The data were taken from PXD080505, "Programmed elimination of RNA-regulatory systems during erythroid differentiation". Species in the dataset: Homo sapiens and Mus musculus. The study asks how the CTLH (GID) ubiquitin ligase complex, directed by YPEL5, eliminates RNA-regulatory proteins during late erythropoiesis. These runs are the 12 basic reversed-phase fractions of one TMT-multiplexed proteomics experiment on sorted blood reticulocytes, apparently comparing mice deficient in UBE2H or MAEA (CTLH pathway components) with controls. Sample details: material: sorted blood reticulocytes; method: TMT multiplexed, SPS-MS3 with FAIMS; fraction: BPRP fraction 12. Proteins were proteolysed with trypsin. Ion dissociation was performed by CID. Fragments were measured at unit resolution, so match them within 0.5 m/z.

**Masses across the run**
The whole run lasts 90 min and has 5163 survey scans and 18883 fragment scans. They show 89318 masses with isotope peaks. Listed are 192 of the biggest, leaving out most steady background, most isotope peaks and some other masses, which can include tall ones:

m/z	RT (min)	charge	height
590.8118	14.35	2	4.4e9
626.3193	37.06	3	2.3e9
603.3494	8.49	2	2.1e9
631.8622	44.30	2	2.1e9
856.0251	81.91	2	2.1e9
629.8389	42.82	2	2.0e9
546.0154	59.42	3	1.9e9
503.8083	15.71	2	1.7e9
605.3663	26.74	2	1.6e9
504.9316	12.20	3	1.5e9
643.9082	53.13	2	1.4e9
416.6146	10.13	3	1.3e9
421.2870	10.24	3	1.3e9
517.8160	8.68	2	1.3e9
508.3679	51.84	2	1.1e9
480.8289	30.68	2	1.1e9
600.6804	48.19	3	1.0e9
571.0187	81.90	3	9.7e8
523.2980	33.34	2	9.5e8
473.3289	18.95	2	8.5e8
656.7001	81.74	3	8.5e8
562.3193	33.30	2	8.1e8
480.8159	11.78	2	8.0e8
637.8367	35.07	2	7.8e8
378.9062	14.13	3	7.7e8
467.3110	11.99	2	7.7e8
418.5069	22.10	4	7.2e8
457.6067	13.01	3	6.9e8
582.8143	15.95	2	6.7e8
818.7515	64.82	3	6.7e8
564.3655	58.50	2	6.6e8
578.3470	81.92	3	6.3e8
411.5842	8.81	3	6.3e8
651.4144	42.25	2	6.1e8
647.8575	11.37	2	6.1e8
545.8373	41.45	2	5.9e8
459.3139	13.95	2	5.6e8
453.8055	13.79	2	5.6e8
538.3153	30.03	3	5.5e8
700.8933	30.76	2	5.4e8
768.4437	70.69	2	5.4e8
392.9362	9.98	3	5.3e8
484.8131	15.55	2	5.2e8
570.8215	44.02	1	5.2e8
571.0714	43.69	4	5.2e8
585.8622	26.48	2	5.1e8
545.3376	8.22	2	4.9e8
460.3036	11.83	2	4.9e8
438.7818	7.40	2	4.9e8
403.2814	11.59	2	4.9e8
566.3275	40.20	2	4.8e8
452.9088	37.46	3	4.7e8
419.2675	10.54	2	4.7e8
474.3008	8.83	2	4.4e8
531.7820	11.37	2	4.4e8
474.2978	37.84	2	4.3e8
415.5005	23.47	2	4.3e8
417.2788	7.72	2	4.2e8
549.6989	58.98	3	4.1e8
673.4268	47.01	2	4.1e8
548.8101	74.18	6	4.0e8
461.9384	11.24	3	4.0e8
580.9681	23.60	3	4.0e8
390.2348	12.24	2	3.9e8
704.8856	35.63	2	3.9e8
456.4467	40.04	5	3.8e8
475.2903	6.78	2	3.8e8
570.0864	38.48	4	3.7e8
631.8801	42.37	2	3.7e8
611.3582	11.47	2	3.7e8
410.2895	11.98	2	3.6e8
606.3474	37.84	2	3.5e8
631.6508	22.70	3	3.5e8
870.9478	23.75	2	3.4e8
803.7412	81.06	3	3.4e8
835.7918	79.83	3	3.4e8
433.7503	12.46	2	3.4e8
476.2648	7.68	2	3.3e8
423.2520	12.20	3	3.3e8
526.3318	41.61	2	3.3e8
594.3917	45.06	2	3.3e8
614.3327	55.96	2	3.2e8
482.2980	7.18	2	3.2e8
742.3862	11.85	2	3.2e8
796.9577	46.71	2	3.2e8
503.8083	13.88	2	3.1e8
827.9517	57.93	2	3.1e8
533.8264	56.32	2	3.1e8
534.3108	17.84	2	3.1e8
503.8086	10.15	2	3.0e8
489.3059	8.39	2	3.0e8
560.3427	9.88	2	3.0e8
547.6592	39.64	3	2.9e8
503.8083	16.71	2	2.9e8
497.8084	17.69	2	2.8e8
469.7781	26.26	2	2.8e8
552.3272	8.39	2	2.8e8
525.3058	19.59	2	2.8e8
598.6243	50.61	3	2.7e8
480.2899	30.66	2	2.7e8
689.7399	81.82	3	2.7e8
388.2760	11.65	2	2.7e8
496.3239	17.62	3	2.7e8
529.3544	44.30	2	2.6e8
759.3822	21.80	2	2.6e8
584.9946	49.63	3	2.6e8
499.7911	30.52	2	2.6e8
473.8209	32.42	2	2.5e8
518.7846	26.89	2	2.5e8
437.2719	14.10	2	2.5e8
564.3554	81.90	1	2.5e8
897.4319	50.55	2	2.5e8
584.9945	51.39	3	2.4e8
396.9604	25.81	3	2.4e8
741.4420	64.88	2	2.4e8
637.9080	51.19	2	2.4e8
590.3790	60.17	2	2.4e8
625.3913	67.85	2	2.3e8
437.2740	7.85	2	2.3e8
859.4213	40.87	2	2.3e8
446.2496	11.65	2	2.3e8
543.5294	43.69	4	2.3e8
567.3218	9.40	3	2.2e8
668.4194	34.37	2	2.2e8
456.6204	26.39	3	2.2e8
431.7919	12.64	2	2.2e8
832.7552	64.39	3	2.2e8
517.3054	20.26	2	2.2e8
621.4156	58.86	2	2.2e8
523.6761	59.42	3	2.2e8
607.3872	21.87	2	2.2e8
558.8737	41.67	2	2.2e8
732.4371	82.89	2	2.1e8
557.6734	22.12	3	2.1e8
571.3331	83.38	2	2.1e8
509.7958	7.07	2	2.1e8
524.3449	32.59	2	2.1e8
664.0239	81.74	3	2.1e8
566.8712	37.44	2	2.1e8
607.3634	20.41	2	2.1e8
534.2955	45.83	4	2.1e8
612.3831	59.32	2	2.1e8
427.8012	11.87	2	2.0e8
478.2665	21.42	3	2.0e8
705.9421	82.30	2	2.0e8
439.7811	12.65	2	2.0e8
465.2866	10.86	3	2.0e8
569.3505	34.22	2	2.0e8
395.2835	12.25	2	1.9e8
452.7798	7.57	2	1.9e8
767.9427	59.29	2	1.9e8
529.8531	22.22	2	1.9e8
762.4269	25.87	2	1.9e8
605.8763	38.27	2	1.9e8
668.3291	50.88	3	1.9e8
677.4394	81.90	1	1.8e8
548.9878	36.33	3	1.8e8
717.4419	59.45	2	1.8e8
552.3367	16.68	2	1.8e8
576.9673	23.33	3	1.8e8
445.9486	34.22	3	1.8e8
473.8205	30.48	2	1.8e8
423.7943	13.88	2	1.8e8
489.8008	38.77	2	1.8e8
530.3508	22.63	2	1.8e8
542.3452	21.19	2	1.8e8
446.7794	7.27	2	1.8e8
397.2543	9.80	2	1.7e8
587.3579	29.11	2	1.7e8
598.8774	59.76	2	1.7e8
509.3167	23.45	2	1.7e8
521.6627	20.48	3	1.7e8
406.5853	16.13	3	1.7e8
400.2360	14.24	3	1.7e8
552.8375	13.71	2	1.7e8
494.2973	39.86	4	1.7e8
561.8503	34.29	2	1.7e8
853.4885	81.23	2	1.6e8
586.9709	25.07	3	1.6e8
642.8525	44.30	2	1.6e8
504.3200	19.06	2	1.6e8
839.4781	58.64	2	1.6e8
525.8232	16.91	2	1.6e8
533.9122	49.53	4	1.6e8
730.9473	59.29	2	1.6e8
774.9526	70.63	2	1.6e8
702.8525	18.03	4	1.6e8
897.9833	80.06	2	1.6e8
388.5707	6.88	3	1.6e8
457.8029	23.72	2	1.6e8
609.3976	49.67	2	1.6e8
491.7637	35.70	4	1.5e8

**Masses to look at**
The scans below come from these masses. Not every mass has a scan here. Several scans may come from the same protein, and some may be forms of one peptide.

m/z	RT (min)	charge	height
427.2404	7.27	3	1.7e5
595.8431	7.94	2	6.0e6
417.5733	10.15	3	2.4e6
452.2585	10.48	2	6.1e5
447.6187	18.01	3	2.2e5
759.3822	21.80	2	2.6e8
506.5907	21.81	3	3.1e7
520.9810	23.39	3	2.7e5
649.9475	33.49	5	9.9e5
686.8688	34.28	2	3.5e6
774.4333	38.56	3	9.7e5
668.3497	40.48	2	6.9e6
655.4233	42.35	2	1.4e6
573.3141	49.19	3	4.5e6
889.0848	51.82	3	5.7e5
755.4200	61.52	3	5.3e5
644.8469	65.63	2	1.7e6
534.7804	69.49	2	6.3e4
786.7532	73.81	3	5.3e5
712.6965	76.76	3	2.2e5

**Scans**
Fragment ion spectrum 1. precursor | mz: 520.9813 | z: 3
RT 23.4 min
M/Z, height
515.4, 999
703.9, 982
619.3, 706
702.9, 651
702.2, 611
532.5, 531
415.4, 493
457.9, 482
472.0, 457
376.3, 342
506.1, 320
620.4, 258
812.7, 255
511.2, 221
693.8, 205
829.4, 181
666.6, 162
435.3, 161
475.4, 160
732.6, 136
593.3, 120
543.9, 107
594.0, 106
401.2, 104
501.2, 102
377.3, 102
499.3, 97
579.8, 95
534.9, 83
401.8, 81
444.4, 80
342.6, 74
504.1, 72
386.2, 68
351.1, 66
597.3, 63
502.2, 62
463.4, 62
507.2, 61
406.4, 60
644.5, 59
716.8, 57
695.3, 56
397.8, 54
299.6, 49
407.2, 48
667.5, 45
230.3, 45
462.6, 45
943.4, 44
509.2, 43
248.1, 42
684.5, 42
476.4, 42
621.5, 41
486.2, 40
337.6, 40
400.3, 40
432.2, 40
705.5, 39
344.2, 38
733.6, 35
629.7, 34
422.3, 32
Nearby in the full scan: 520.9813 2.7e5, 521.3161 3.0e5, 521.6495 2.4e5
Labelled peaks: 376.3 y1, 475.4 y2, 532.5 y3, 619.3 y4, 732.6 y5, 386.2 b1, 829.4 b5, 415.4 b5 2+, 472.0 b6 2+, 543.9 b8 2+, 593.3 b9 2+, 597.3 b3-NH3, 684.5 b4-NH3, 534.9 b8-H2O 2+, 377.3 y1 iso1, 476.4 y2 iso1, 620.4 y4 iso1, 733.6 y5 iso1
Proposed peptides:
1. (+229.16)-RPMSQISGVK(+229.16) - 0.99
Protein: 3',5'-cyclic-AMP phosphodiesterase 4D (Pde4d, Q01063)

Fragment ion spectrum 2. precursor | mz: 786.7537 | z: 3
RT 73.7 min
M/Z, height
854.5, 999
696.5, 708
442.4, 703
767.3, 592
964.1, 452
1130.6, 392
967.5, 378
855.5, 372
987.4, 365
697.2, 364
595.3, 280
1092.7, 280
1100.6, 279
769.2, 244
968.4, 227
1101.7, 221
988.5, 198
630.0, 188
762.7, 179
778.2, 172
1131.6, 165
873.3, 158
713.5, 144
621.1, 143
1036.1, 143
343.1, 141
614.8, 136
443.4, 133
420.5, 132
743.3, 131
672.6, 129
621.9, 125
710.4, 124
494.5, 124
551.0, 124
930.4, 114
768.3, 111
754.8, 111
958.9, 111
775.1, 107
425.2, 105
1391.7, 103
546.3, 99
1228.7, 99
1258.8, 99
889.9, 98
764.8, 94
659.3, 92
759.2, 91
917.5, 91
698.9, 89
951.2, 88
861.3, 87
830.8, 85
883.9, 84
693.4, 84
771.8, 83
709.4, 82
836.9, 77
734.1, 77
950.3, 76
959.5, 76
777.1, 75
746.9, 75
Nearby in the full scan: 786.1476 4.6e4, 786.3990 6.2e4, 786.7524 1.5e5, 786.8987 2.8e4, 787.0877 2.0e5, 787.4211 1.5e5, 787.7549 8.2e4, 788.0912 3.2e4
Labelled peaks: 425.2 y3, 595.3 y5, 710.4 y6, 767.3 y7, 854.5 y8, 967.5 y9, 1130.6 y10, 630.0 y11 2+, 420.5 y11 3+, 743.3 y14 2+, 343.1 b1, 442.4 b2, 713.5 b5, 930.4 b7, 987.4 b8, 1100.6 b9, 1228.7 b10, 614.8 b10 2+, 1391.7 b11, 696.5 b11 2+, 1036.1 b18 2+, 1092.7 b19 2+, 693.4 y6-NH3, 443.4 b2 iso1, 768.3 y7 iso1, 855.5 y8 iso1, 968.4 y9 iso1, 988.5 b8 iso1, 1101.7 b9 iso1, 1131.6 y10 iso1
Proposed peptides:
1. (+229.16)-LVPSSC(+57.02)GGLQYISGDGLHLR - 0.99
Protein: E3 ubiquitin-protein ligase E3D (Ube3d, Q8BX13)

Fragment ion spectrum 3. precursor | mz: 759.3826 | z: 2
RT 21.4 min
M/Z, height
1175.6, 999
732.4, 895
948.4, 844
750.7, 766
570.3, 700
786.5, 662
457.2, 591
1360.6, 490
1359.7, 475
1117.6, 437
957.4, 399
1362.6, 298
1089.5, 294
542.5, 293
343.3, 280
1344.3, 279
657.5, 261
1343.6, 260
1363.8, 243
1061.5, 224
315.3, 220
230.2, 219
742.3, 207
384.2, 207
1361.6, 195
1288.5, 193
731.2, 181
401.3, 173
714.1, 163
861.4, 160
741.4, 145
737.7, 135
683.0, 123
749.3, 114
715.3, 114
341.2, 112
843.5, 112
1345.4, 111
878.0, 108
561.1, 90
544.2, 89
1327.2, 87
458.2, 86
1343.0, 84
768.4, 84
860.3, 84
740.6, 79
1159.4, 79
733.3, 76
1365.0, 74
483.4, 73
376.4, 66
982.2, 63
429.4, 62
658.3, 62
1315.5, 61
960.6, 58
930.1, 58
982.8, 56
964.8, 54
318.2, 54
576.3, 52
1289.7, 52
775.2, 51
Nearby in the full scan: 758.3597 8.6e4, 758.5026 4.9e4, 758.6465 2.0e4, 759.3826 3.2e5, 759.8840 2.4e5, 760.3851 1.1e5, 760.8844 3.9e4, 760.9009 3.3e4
Labelled peaks: 401.3 y3, 561.1 y4, 732.4 y6, 861.4 y7, 948.4 y8, 1061.5 y9, 1175.6 y10, 343.3 b1, 457.2 b2, 570.3 b3, 657.5 b4, 786.5 b5, 843.5 b6, 957.4 b7, 1117.6 b8, 1343.6 b10, 384.2 y3-NH3, 544.2 y4-NH3, 768.4 b5-H2O, 315.3 a1, 429.4 a2, 542.5 a3, 1315.5 a10, 750.7 precursor-H2O 2+, 458.2 b2 iso1, 733.3 y6 iso1
Proposed peptides:
1. (+229.16)-INISEGNC(+57.02)PER - 0.99
Protein: Poly(rC)-binding protein 1 (Pcbp1, P60335) (or a close relative)

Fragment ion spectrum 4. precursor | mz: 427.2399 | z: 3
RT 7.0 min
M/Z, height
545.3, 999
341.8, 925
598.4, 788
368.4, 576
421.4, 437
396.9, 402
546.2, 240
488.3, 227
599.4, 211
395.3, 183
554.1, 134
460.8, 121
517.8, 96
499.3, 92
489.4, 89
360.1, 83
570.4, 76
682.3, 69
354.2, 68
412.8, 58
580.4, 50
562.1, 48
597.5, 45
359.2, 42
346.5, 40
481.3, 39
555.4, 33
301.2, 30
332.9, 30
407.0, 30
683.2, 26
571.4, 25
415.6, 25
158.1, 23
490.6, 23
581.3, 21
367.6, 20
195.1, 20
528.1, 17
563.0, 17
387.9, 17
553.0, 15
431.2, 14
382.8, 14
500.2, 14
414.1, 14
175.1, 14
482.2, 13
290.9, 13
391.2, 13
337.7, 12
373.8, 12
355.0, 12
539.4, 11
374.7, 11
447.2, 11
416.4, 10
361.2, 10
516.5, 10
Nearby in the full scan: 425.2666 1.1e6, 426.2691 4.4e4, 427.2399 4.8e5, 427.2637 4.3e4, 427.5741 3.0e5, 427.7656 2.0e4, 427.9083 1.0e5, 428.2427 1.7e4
Labelled peaks: 360.1 y4, 488.3 y6, 545.3 y7, 682.3 y8, 341.8 y8 2+, 301.2 b1, 499.3 b3, 598.4 b4, 368.4 b5 2+, 396.9 b6 2+, 460.8 b8 2+, 517.8 b10 2+, 158.1 y1-NH3, 580.4 b4-H2O, 570.4 a4, 421.4 precursor-H2O 3+, 361.2 y4 iso1, 500.2 b3 iso1, 546.2 y7 iso1, 581.3 b4-H2O iso1, 599.4 b4 iso1, 683.2 y8 iso1
Proposed peptides:
1. (+229.16)-APTVHGGAGGAR - 0.99
Protein: Keratin, type I cytoskeletal 23 (KRT23, Q9C075, Homo sapiens) (or a close relative), a common contaminant

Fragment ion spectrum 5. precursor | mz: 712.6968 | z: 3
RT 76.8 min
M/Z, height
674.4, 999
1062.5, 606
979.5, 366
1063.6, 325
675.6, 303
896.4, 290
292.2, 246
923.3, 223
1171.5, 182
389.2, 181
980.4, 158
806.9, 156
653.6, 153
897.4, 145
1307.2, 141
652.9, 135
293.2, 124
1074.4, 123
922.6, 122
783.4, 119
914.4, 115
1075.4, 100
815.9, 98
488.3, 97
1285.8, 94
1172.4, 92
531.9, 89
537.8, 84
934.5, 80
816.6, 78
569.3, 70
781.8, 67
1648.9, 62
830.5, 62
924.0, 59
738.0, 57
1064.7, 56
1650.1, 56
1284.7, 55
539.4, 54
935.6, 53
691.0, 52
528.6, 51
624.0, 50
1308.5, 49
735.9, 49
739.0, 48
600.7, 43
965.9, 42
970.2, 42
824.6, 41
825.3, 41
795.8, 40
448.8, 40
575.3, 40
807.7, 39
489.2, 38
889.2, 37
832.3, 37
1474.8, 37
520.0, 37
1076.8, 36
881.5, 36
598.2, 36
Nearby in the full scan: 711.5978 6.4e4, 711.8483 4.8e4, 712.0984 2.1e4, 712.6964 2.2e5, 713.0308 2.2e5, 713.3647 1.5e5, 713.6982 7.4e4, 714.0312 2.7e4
Labelled peaks: 292.2 y2, 488.3 y4, 575.3 y5, 830.5 y8, 1074.4 y10, 674.4 b4, 934.5 b6, 1062.5 b7, 531.9 b7 2+, 1474.8 b11, 738.0 b11 2+, 1648.9 b13, 923.3 b15 2+, 979.5 b16 2+, 815.9 b13-H2O 2+, 489.2 y4 iso1, 675.6 b4 iso1, 935.6 b6 iso1, 1063.6 b7 iso1, 1075.4 y10 iso1, 1650.1 b13 iso1
Proposed peptides:
1. (+229.16)-VMTIPYQPM(+15.99)PASSPVIC(+57.02) - 0.99
Protein: Poly(rC)-binding protein 1 (Pcbp1, P60335)

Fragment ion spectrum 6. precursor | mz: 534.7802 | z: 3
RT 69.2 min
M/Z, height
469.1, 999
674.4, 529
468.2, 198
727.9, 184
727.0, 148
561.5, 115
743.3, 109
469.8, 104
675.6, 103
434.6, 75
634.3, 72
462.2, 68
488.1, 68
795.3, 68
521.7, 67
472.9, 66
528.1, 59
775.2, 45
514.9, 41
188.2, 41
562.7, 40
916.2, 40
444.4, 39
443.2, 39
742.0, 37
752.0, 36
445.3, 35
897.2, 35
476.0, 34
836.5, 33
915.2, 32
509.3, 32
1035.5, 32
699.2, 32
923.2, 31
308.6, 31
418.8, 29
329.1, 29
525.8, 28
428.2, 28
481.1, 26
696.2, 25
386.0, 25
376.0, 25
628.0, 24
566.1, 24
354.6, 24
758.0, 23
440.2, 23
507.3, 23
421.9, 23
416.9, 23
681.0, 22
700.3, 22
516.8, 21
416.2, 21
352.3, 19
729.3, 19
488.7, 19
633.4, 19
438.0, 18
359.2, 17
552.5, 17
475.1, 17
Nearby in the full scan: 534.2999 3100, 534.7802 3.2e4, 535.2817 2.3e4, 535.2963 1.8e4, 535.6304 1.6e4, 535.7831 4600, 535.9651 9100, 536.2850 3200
Labelled peaks: nothing assigned
Proposed peptides: unidentified

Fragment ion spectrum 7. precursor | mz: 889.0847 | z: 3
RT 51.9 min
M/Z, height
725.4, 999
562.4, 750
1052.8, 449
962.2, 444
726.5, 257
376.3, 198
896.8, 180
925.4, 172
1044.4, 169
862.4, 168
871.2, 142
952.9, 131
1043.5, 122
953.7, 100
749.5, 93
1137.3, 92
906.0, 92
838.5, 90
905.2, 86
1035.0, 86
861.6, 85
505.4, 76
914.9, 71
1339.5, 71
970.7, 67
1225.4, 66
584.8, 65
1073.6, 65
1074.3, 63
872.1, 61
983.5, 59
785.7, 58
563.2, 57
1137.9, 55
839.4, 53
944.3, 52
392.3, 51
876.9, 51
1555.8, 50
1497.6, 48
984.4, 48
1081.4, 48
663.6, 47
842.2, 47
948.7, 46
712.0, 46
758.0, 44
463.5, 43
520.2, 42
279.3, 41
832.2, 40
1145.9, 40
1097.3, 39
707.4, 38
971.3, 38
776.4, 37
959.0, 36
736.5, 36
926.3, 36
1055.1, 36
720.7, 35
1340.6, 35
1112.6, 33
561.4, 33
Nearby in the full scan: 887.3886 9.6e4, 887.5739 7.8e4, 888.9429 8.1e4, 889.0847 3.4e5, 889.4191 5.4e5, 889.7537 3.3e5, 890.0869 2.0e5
Labelled peaks: 376.3 y1, 505.4 y2, 562.4 y3, 725.4 y4, 838.5 y5, 925.4 y6, 463.5 y6 2+, 842.2 y14 2+, 959.0 y16 2+, 1073.6 y19 2+, 279.3 b2, 392.3 b3, 520.2 b4, 983.5 b9, 1097.3 b10, 1225.4 b11, 1339.5 b12, 1497.6 b14, 871.2 b17 2+, 1052.8 b20 2+, 707.4 y4-H2O, 962.2 b19-H2O 2+, 1043.5 b20-H2O 2+, 749.5 b14 2+ or b7, 563.2 y3 iso1, 726.5 y4 iso1, 839.4 y5 iso1, 926.3 y6 iso1, 1340.6 b12 iso1
Proposed peptides:
1. FMIQGGDFSNQNGTGGESIYGEK(+229.16) - 0.99
Protein: Peptidyl-prolyl cis-trans isomerase D (Ppid, Q9CR16)

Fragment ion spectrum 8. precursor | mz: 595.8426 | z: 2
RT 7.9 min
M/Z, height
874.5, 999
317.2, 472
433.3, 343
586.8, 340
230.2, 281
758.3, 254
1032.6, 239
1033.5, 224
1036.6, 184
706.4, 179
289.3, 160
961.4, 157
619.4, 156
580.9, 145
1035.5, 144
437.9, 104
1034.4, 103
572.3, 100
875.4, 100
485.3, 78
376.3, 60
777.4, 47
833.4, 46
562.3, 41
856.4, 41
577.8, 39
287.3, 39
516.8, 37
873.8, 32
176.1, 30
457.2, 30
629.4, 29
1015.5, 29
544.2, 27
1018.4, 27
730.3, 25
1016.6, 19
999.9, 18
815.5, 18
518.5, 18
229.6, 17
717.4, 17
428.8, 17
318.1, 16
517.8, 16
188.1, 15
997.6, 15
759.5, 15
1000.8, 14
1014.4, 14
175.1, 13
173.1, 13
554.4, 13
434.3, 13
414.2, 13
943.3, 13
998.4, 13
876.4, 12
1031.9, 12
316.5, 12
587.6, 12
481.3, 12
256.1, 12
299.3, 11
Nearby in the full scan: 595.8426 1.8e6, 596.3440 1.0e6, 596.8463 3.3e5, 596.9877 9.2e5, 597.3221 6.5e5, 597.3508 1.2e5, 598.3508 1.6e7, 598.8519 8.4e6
Labelled peaks: 376.3 y1, 433.3 y2, 562.3 y3, 619.4 y4, 706.4 y5, 777.4 y6, 874.5 y7, 437.9 y7 2+, 317.2 b1, 485.3 b3, 572.3 b4, 629.4 b5, 758.3 b6, 856.4 y7-H2O, 289.3 a1, 457.2 a3, 730.3 a6, 586.8 precursor-H2O 2+, 434.3 y2 iso1, 875.4 y7 iso1
Proposed peptides:
1. (+229.16)-SPASGEGK(+229.16) - 0.99
Protein: Lariat debranching enzyme (Dbr1, Q923B1)

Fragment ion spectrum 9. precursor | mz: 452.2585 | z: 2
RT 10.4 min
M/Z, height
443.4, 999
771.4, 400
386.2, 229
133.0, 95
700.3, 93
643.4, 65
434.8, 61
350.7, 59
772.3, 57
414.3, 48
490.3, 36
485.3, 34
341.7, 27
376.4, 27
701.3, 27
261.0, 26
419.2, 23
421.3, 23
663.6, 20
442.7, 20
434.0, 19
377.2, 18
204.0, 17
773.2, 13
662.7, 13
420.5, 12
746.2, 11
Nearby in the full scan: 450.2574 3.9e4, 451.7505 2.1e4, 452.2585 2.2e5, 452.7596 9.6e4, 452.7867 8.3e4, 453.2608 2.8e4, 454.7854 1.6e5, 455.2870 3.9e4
Labelled peaks: 133.0 y1, 204.0 y2, 261.0 y3, 419.2 y5, 490.3 y6, 414.3 b2, 485.3 b3, 643.4 b5, 700.3 b6, 771.4 b7, 386.2 a2, 443.4 precursor-H2O 2+, 701.3 b6 iso1, 772.3 b7 iso1
Proposed peptides:
1. (+229.16)-AIAGTGAN - 0.98
Protein: T-complex protein 1 subunit theta (Cct8, P42932)

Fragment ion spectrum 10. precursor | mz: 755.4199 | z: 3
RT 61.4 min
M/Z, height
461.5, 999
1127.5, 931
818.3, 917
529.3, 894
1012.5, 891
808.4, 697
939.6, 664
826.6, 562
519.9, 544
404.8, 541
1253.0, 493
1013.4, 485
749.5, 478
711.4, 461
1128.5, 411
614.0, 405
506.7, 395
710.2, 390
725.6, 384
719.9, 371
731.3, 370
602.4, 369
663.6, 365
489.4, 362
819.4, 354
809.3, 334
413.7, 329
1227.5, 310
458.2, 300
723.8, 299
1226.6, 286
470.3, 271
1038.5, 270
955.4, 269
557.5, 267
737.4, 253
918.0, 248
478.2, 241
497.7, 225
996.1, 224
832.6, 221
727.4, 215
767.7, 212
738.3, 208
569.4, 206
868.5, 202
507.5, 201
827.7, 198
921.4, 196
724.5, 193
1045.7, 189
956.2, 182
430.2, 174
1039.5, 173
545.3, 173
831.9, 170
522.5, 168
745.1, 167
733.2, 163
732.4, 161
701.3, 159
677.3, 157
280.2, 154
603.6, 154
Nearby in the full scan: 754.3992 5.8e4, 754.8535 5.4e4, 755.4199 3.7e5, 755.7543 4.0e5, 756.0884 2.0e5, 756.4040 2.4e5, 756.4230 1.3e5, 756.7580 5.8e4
Labelled peaks: 458.2 y4, 545.3 y5, 602.4 y6, 731.3 y7, 818.3 y8, 955.4 y9, 478.2 y9 2+, 1012.5 y10, 506.7 y10 2+, 1127.5 y11, 1226.6 y12, 614.0 y12 2+, 663.6 y13 2+, 719.9 y14 2+, 868.5 y17 2+, 918.0 y18 2+, 430.2 b2, 529.3 b3, 725.6 b5, 826.6 b6, 1038.5 b8, 723.8 b12 2+, 767.7 b13 2+, 831.9 b14 2+, 996.1 b18 2+, 1045.7 b19 2+, 939.6 b7 or b17 2+, 749.5 precursor-H2O 3+, 603.6 y6 iso1, 732.4 y7 iso1, 819.4 y8 iso1, 827.7 b6 iso1, 956.2 y9 iso1, 1013.4 y10 iso1, 1039.5 b8 iso1, 1128.5 y11 iso1
Proposed peptides:
1. (+229.16)-AEVPVTIVVN(+0.98)GHSEGSALVR - 0.99
Protein: E3 ubiquitin-protein ligase ZNF598 (Znf598, Q80YR4)

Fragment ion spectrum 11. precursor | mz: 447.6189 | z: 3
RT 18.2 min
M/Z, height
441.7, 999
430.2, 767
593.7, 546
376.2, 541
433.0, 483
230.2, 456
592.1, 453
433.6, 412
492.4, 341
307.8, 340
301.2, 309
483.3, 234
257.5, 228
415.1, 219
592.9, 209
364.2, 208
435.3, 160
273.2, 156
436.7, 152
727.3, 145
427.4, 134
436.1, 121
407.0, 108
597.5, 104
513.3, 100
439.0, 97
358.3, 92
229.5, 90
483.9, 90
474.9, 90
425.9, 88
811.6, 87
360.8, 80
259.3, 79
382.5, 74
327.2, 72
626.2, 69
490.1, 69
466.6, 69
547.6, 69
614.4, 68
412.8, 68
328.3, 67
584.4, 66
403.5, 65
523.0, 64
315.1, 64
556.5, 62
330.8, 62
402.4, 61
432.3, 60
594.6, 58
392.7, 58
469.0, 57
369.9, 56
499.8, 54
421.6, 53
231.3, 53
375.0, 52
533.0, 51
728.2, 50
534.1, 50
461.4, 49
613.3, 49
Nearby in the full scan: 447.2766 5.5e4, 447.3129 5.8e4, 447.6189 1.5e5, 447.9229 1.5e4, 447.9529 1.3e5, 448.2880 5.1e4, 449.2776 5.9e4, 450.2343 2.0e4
Labelled peaks: 376.2 y1, 513.3 y2, 727.3 y4, 364.2 y4 2+, 499.8 y6 2+, 614.4 b3, 307.8 b3 2+, 358.3 b4 2+, 415.1 b5 2+, 483.3 b6 2+, 315.1 a1, 441.7 precursor-H2O 3+, 728.2 y4 iso1
Proposed peptides:
1. (+229.16)-LRDTLHK(+229.16) - 0.85
Protein: Immunity-related GTPase family M protein 1 (Irgm1, Q60766)

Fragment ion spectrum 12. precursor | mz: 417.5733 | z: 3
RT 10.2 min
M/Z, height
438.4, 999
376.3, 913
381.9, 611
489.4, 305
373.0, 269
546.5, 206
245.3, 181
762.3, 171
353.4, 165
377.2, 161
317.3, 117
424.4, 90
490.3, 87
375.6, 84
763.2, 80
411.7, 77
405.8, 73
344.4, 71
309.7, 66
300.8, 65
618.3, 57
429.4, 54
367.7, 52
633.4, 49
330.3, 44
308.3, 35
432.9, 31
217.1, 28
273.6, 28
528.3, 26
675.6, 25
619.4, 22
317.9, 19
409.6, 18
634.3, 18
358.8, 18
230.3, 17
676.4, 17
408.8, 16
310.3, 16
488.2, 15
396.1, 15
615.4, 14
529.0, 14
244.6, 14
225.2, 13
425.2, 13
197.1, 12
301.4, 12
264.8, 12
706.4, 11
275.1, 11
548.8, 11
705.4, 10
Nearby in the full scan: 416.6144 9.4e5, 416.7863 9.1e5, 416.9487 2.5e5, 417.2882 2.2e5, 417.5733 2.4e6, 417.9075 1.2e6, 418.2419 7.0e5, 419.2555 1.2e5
Labelled peaks: 376.3 y1, 546.5 y3, 633.4 y4, 317.3 y4 2+, 762.3 y5, 381.9 y5 2+, 489.4 b3, 245.3 b3 2+, 618.3 b4, 309.7 b4 2+, 353.4 b5 2+, 438.4 b7 2+, 308.3 y4-H2O 2+, 373.0 y5-H2O 2+, 300.8 b4-H2O 2+, 344.4 b5-H2O 2+, 429.4 b7-H2O 2+, 411.7 precursor-H2O 3+, 377.2 y1 iso1, 490.3 b3 iso1, 619.4 b4 iso1, 634.3 y4 iso1, 763.2 y5 iso1
Proposed peptides:
1. (+229.16)-GSDESIGK(+229.16) - 0.85
Protein: Protein NEDD1 (NEDD1, Q8NHV4, Homo sapiens)

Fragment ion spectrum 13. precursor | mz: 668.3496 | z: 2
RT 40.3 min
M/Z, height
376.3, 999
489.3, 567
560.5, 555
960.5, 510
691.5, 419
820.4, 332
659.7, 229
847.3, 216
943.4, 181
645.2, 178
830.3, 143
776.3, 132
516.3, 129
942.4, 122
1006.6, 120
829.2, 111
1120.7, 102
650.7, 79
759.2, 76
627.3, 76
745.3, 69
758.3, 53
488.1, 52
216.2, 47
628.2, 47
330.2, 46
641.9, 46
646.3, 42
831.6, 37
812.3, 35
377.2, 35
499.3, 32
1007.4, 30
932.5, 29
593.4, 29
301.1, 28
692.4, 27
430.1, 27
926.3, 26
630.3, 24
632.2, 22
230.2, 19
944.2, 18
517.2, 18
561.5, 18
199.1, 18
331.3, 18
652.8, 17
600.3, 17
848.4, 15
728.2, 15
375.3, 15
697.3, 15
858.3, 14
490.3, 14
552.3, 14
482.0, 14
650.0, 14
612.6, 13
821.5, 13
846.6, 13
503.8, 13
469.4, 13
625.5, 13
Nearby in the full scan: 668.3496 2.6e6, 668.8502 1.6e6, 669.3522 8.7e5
Labelled peaks: 376.3 y1, 489.3 y2, 560.5 y3, 691.5 y4, 820.4 y5, 1006.6 y6, 1120.7 y7, 216.2 b2, 330.2 b3, 516.3 b4, 645.2 b5, 776.3 b6, 847.3 b7, 960.5 b8, 499.3 b4-NH3, 627.3 b5-H2O, 758.3 b6-H2O, 759.2 b6-NH3, 829.2 b7-H2O, 830.3 b7-NH3, 942.4 b8-H2O, 943.4 b8-NH3, 932.5 a8, 377.2 y1 iso1, 490.3 y2 iso1, 517.2 b4 iso1, 561.5 y3 iso1, 646.3 b5 iso1, 692.4 y4 iso1, 821.5 y5 iso1, 848.4 b7 iso1, 944.2 b8-NH3 iso1, 1007.4 y6 iso1
Proposed peptides:
1. SQNWEMAIK(+229.16) - 0.99
Protein: Peptidyl-prolyl cis-trans isomerase D (Ppid, Q9CR16)

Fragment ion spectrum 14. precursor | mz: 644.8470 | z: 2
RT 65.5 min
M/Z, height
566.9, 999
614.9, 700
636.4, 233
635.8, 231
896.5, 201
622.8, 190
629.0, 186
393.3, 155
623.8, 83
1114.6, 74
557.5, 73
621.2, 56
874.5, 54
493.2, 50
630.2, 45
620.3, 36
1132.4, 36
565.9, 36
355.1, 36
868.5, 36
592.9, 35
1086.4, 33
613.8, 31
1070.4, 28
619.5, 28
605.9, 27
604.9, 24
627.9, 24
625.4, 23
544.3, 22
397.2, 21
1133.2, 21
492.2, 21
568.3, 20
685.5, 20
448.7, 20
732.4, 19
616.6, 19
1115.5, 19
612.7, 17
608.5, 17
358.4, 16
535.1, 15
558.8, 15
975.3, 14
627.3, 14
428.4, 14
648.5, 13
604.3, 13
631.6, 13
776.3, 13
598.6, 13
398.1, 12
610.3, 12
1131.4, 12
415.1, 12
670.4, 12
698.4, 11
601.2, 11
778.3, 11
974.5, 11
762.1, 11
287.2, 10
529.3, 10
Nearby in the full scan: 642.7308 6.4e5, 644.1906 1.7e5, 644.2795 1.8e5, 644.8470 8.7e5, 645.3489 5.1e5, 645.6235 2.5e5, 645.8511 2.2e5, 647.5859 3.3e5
Labelled peaks: 393.3 y3, 544.3 y4, 896.5 b6, 1114.6 b8, 868.5 a6, 635.8 precursor-H2O 2+, 1115.5 b8 iso1
Proposed peptides:
1. (+229.16)-GFTIPEAFR, carrying a sodium ion in place of a proton (+21.982 Da) at an undetermined site - 0.90
Protein: Chloride intracellular channel protein 1 (Clic1, Q9Z1Q5)

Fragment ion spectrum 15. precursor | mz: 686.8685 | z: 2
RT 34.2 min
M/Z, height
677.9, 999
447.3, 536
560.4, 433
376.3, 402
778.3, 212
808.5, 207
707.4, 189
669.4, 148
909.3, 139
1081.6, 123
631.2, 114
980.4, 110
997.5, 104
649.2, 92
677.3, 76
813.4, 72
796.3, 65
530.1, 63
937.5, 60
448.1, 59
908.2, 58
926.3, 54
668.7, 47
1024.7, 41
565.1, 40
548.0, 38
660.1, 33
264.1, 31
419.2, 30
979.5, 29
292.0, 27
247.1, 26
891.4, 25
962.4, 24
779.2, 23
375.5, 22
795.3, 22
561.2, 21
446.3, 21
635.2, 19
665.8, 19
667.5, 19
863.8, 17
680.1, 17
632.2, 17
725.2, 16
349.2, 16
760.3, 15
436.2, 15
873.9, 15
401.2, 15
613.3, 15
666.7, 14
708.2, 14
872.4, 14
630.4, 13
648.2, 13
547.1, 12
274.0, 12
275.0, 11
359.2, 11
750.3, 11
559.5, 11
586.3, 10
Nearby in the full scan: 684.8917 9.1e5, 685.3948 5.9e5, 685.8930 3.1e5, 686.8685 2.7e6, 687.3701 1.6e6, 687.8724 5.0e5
Labelled peaks: 376.3 y1, 447.3 y2, 560.4 y3, 707.4 y4, 808.5 y5, 937.5 y6, 1024.7 y7, 1081.6 y8, 292.0 b2, 565.1 b5, 813.4 b7, 926.3 b8, 997.5 b9, 419.2 b4-NH3, 649.2 b6-NH3, 795.3 b7-H2O, 796.3 b7-NH3, 909.3 b8-NH3, 979.5 b9-H2O, 980.4 b9-NH3, 264.1 a2, 677.9 precursor-H2O 2+, 561.2 y3 iso1
Proposed peptides:
1. QYGSETFLAK(+229.16) - 0.99
Protein: T-complex protein 1 subunit theta (Cct8, P42932)

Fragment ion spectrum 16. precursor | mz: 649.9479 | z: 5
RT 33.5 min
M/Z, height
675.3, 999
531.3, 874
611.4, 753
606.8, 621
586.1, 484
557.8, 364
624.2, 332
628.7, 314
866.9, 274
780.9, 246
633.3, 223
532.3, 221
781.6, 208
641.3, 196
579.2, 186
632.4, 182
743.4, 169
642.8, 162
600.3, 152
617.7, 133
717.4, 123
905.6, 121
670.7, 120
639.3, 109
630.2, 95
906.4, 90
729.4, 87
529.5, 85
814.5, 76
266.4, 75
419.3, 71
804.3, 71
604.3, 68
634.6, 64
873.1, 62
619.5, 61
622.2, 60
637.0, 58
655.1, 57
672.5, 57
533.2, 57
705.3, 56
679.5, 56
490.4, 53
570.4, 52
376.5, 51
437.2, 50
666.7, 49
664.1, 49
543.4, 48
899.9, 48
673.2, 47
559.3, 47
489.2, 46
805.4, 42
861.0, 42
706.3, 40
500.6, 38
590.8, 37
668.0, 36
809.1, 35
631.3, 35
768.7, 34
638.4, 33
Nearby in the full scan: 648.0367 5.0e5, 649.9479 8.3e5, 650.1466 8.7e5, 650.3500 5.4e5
Labelled peaks: 531.3 y5, 630.2 y6, 717.4 y7, 804.3 y8, 905.6 y9, 600.3 b15 3+, 579.2 b3-H2O, 780.9 b21 3+ or b13 2+, 532.3 y5 iso1, 631.3 y6 iso1, 805.4 y8 iso1
Proposed peptides:
1. (+229.16)-NRPSVPPPPHPPGTHTVDGGLTSSVPTASR via the M+1 peak - 0.98
Protein: Rho GTPase-activating protein 17 (Arhgap17, Q3UIA2)

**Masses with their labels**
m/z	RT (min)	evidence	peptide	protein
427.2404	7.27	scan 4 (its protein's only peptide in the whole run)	(+229.16)-APTVHGGAGGAR	KRT23 of Homo sapiens (or a close relative), a contaminant (rests on one peptide)
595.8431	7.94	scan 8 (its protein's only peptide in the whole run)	(+229.16)-SPASGEGK(+229.16)	Dbr1 (rests on one peptide)
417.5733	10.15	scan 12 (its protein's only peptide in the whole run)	(+229.16)-GSDESIGK(+229.16)	NEDD1 (rests on one peptide)
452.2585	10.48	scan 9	(+229.16)-AIAGTGAN	Cct8
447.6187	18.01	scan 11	(+229.16)-LRDTLHK(+229.16)	Irgm1
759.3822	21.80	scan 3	(+229.16)-INISEGNC(+57.02)PER	Pcbp1 (or a close relative)
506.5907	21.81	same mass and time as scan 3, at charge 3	(+229.16)-INISEGNC(+57.02)PER	Pcbp1 (or a close relative)
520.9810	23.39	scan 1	(+229.16)-RPMSQISGVK(+229.16)	Pde4d
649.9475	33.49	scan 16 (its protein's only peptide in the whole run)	(+229.16)-NRPSVPPPPHPPGTHTVDGGLTSSVPTASR via the M+1 peak	Arhgap17 (rests on one peptide)
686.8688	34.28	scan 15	QYGSETFLAK(+229.16)	Cct8
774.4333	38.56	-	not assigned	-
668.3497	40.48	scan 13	SQNWEMAIK(+229.16)	Ppid
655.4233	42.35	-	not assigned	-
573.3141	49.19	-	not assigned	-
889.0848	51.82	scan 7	FMIQGGDFSNQNGTGGESIYGEK(+229.16)	Ppid
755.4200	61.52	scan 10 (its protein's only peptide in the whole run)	(+229.16)-AEVPVTIVVN(+0.98)GHSEGSALVR	Znf598 (rests on one peptide)
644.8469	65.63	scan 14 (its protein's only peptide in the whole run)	(+229.16)-GFTIPEAFR with a sodium ion in place of a proton (+21.982 Da); the site is not settled	Clic1 (rests on one peptide)
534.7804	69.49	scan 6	not assigned	-
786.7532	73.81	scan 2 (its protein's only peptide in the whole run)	(+229.16)-LVPSSC(+57.02)GGLQYISGDGLHLR	Ube3d (rests on one peptide)
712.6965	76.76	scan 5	(+229.16)-VMTIPYQPM(+15.99)PASSPVIC(+57.02)	Pcbp1

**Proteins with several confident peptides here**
- Scans 3 and 5: 2 peptides of Poly(rC)-binding protein 1 (Pcbp1, P60335). These scans cover residues 47-57 and 178-194 of its 356 residues. 1 of the peptides could also come from a close relative.
- Scans 7 and 13: 2 peptides of Peptidyl-prolyl cis-trans isomerase D (Ppid, Q9CR16). These scans cover residues 80-102 and 236-244 of its 370 residues.
- Scans 9 and 15: 2 peptides of T-complex protein 1 subunit theta (Cct8, P42932). These scans cover residues 172-181 and 282-289 of its 548 residues.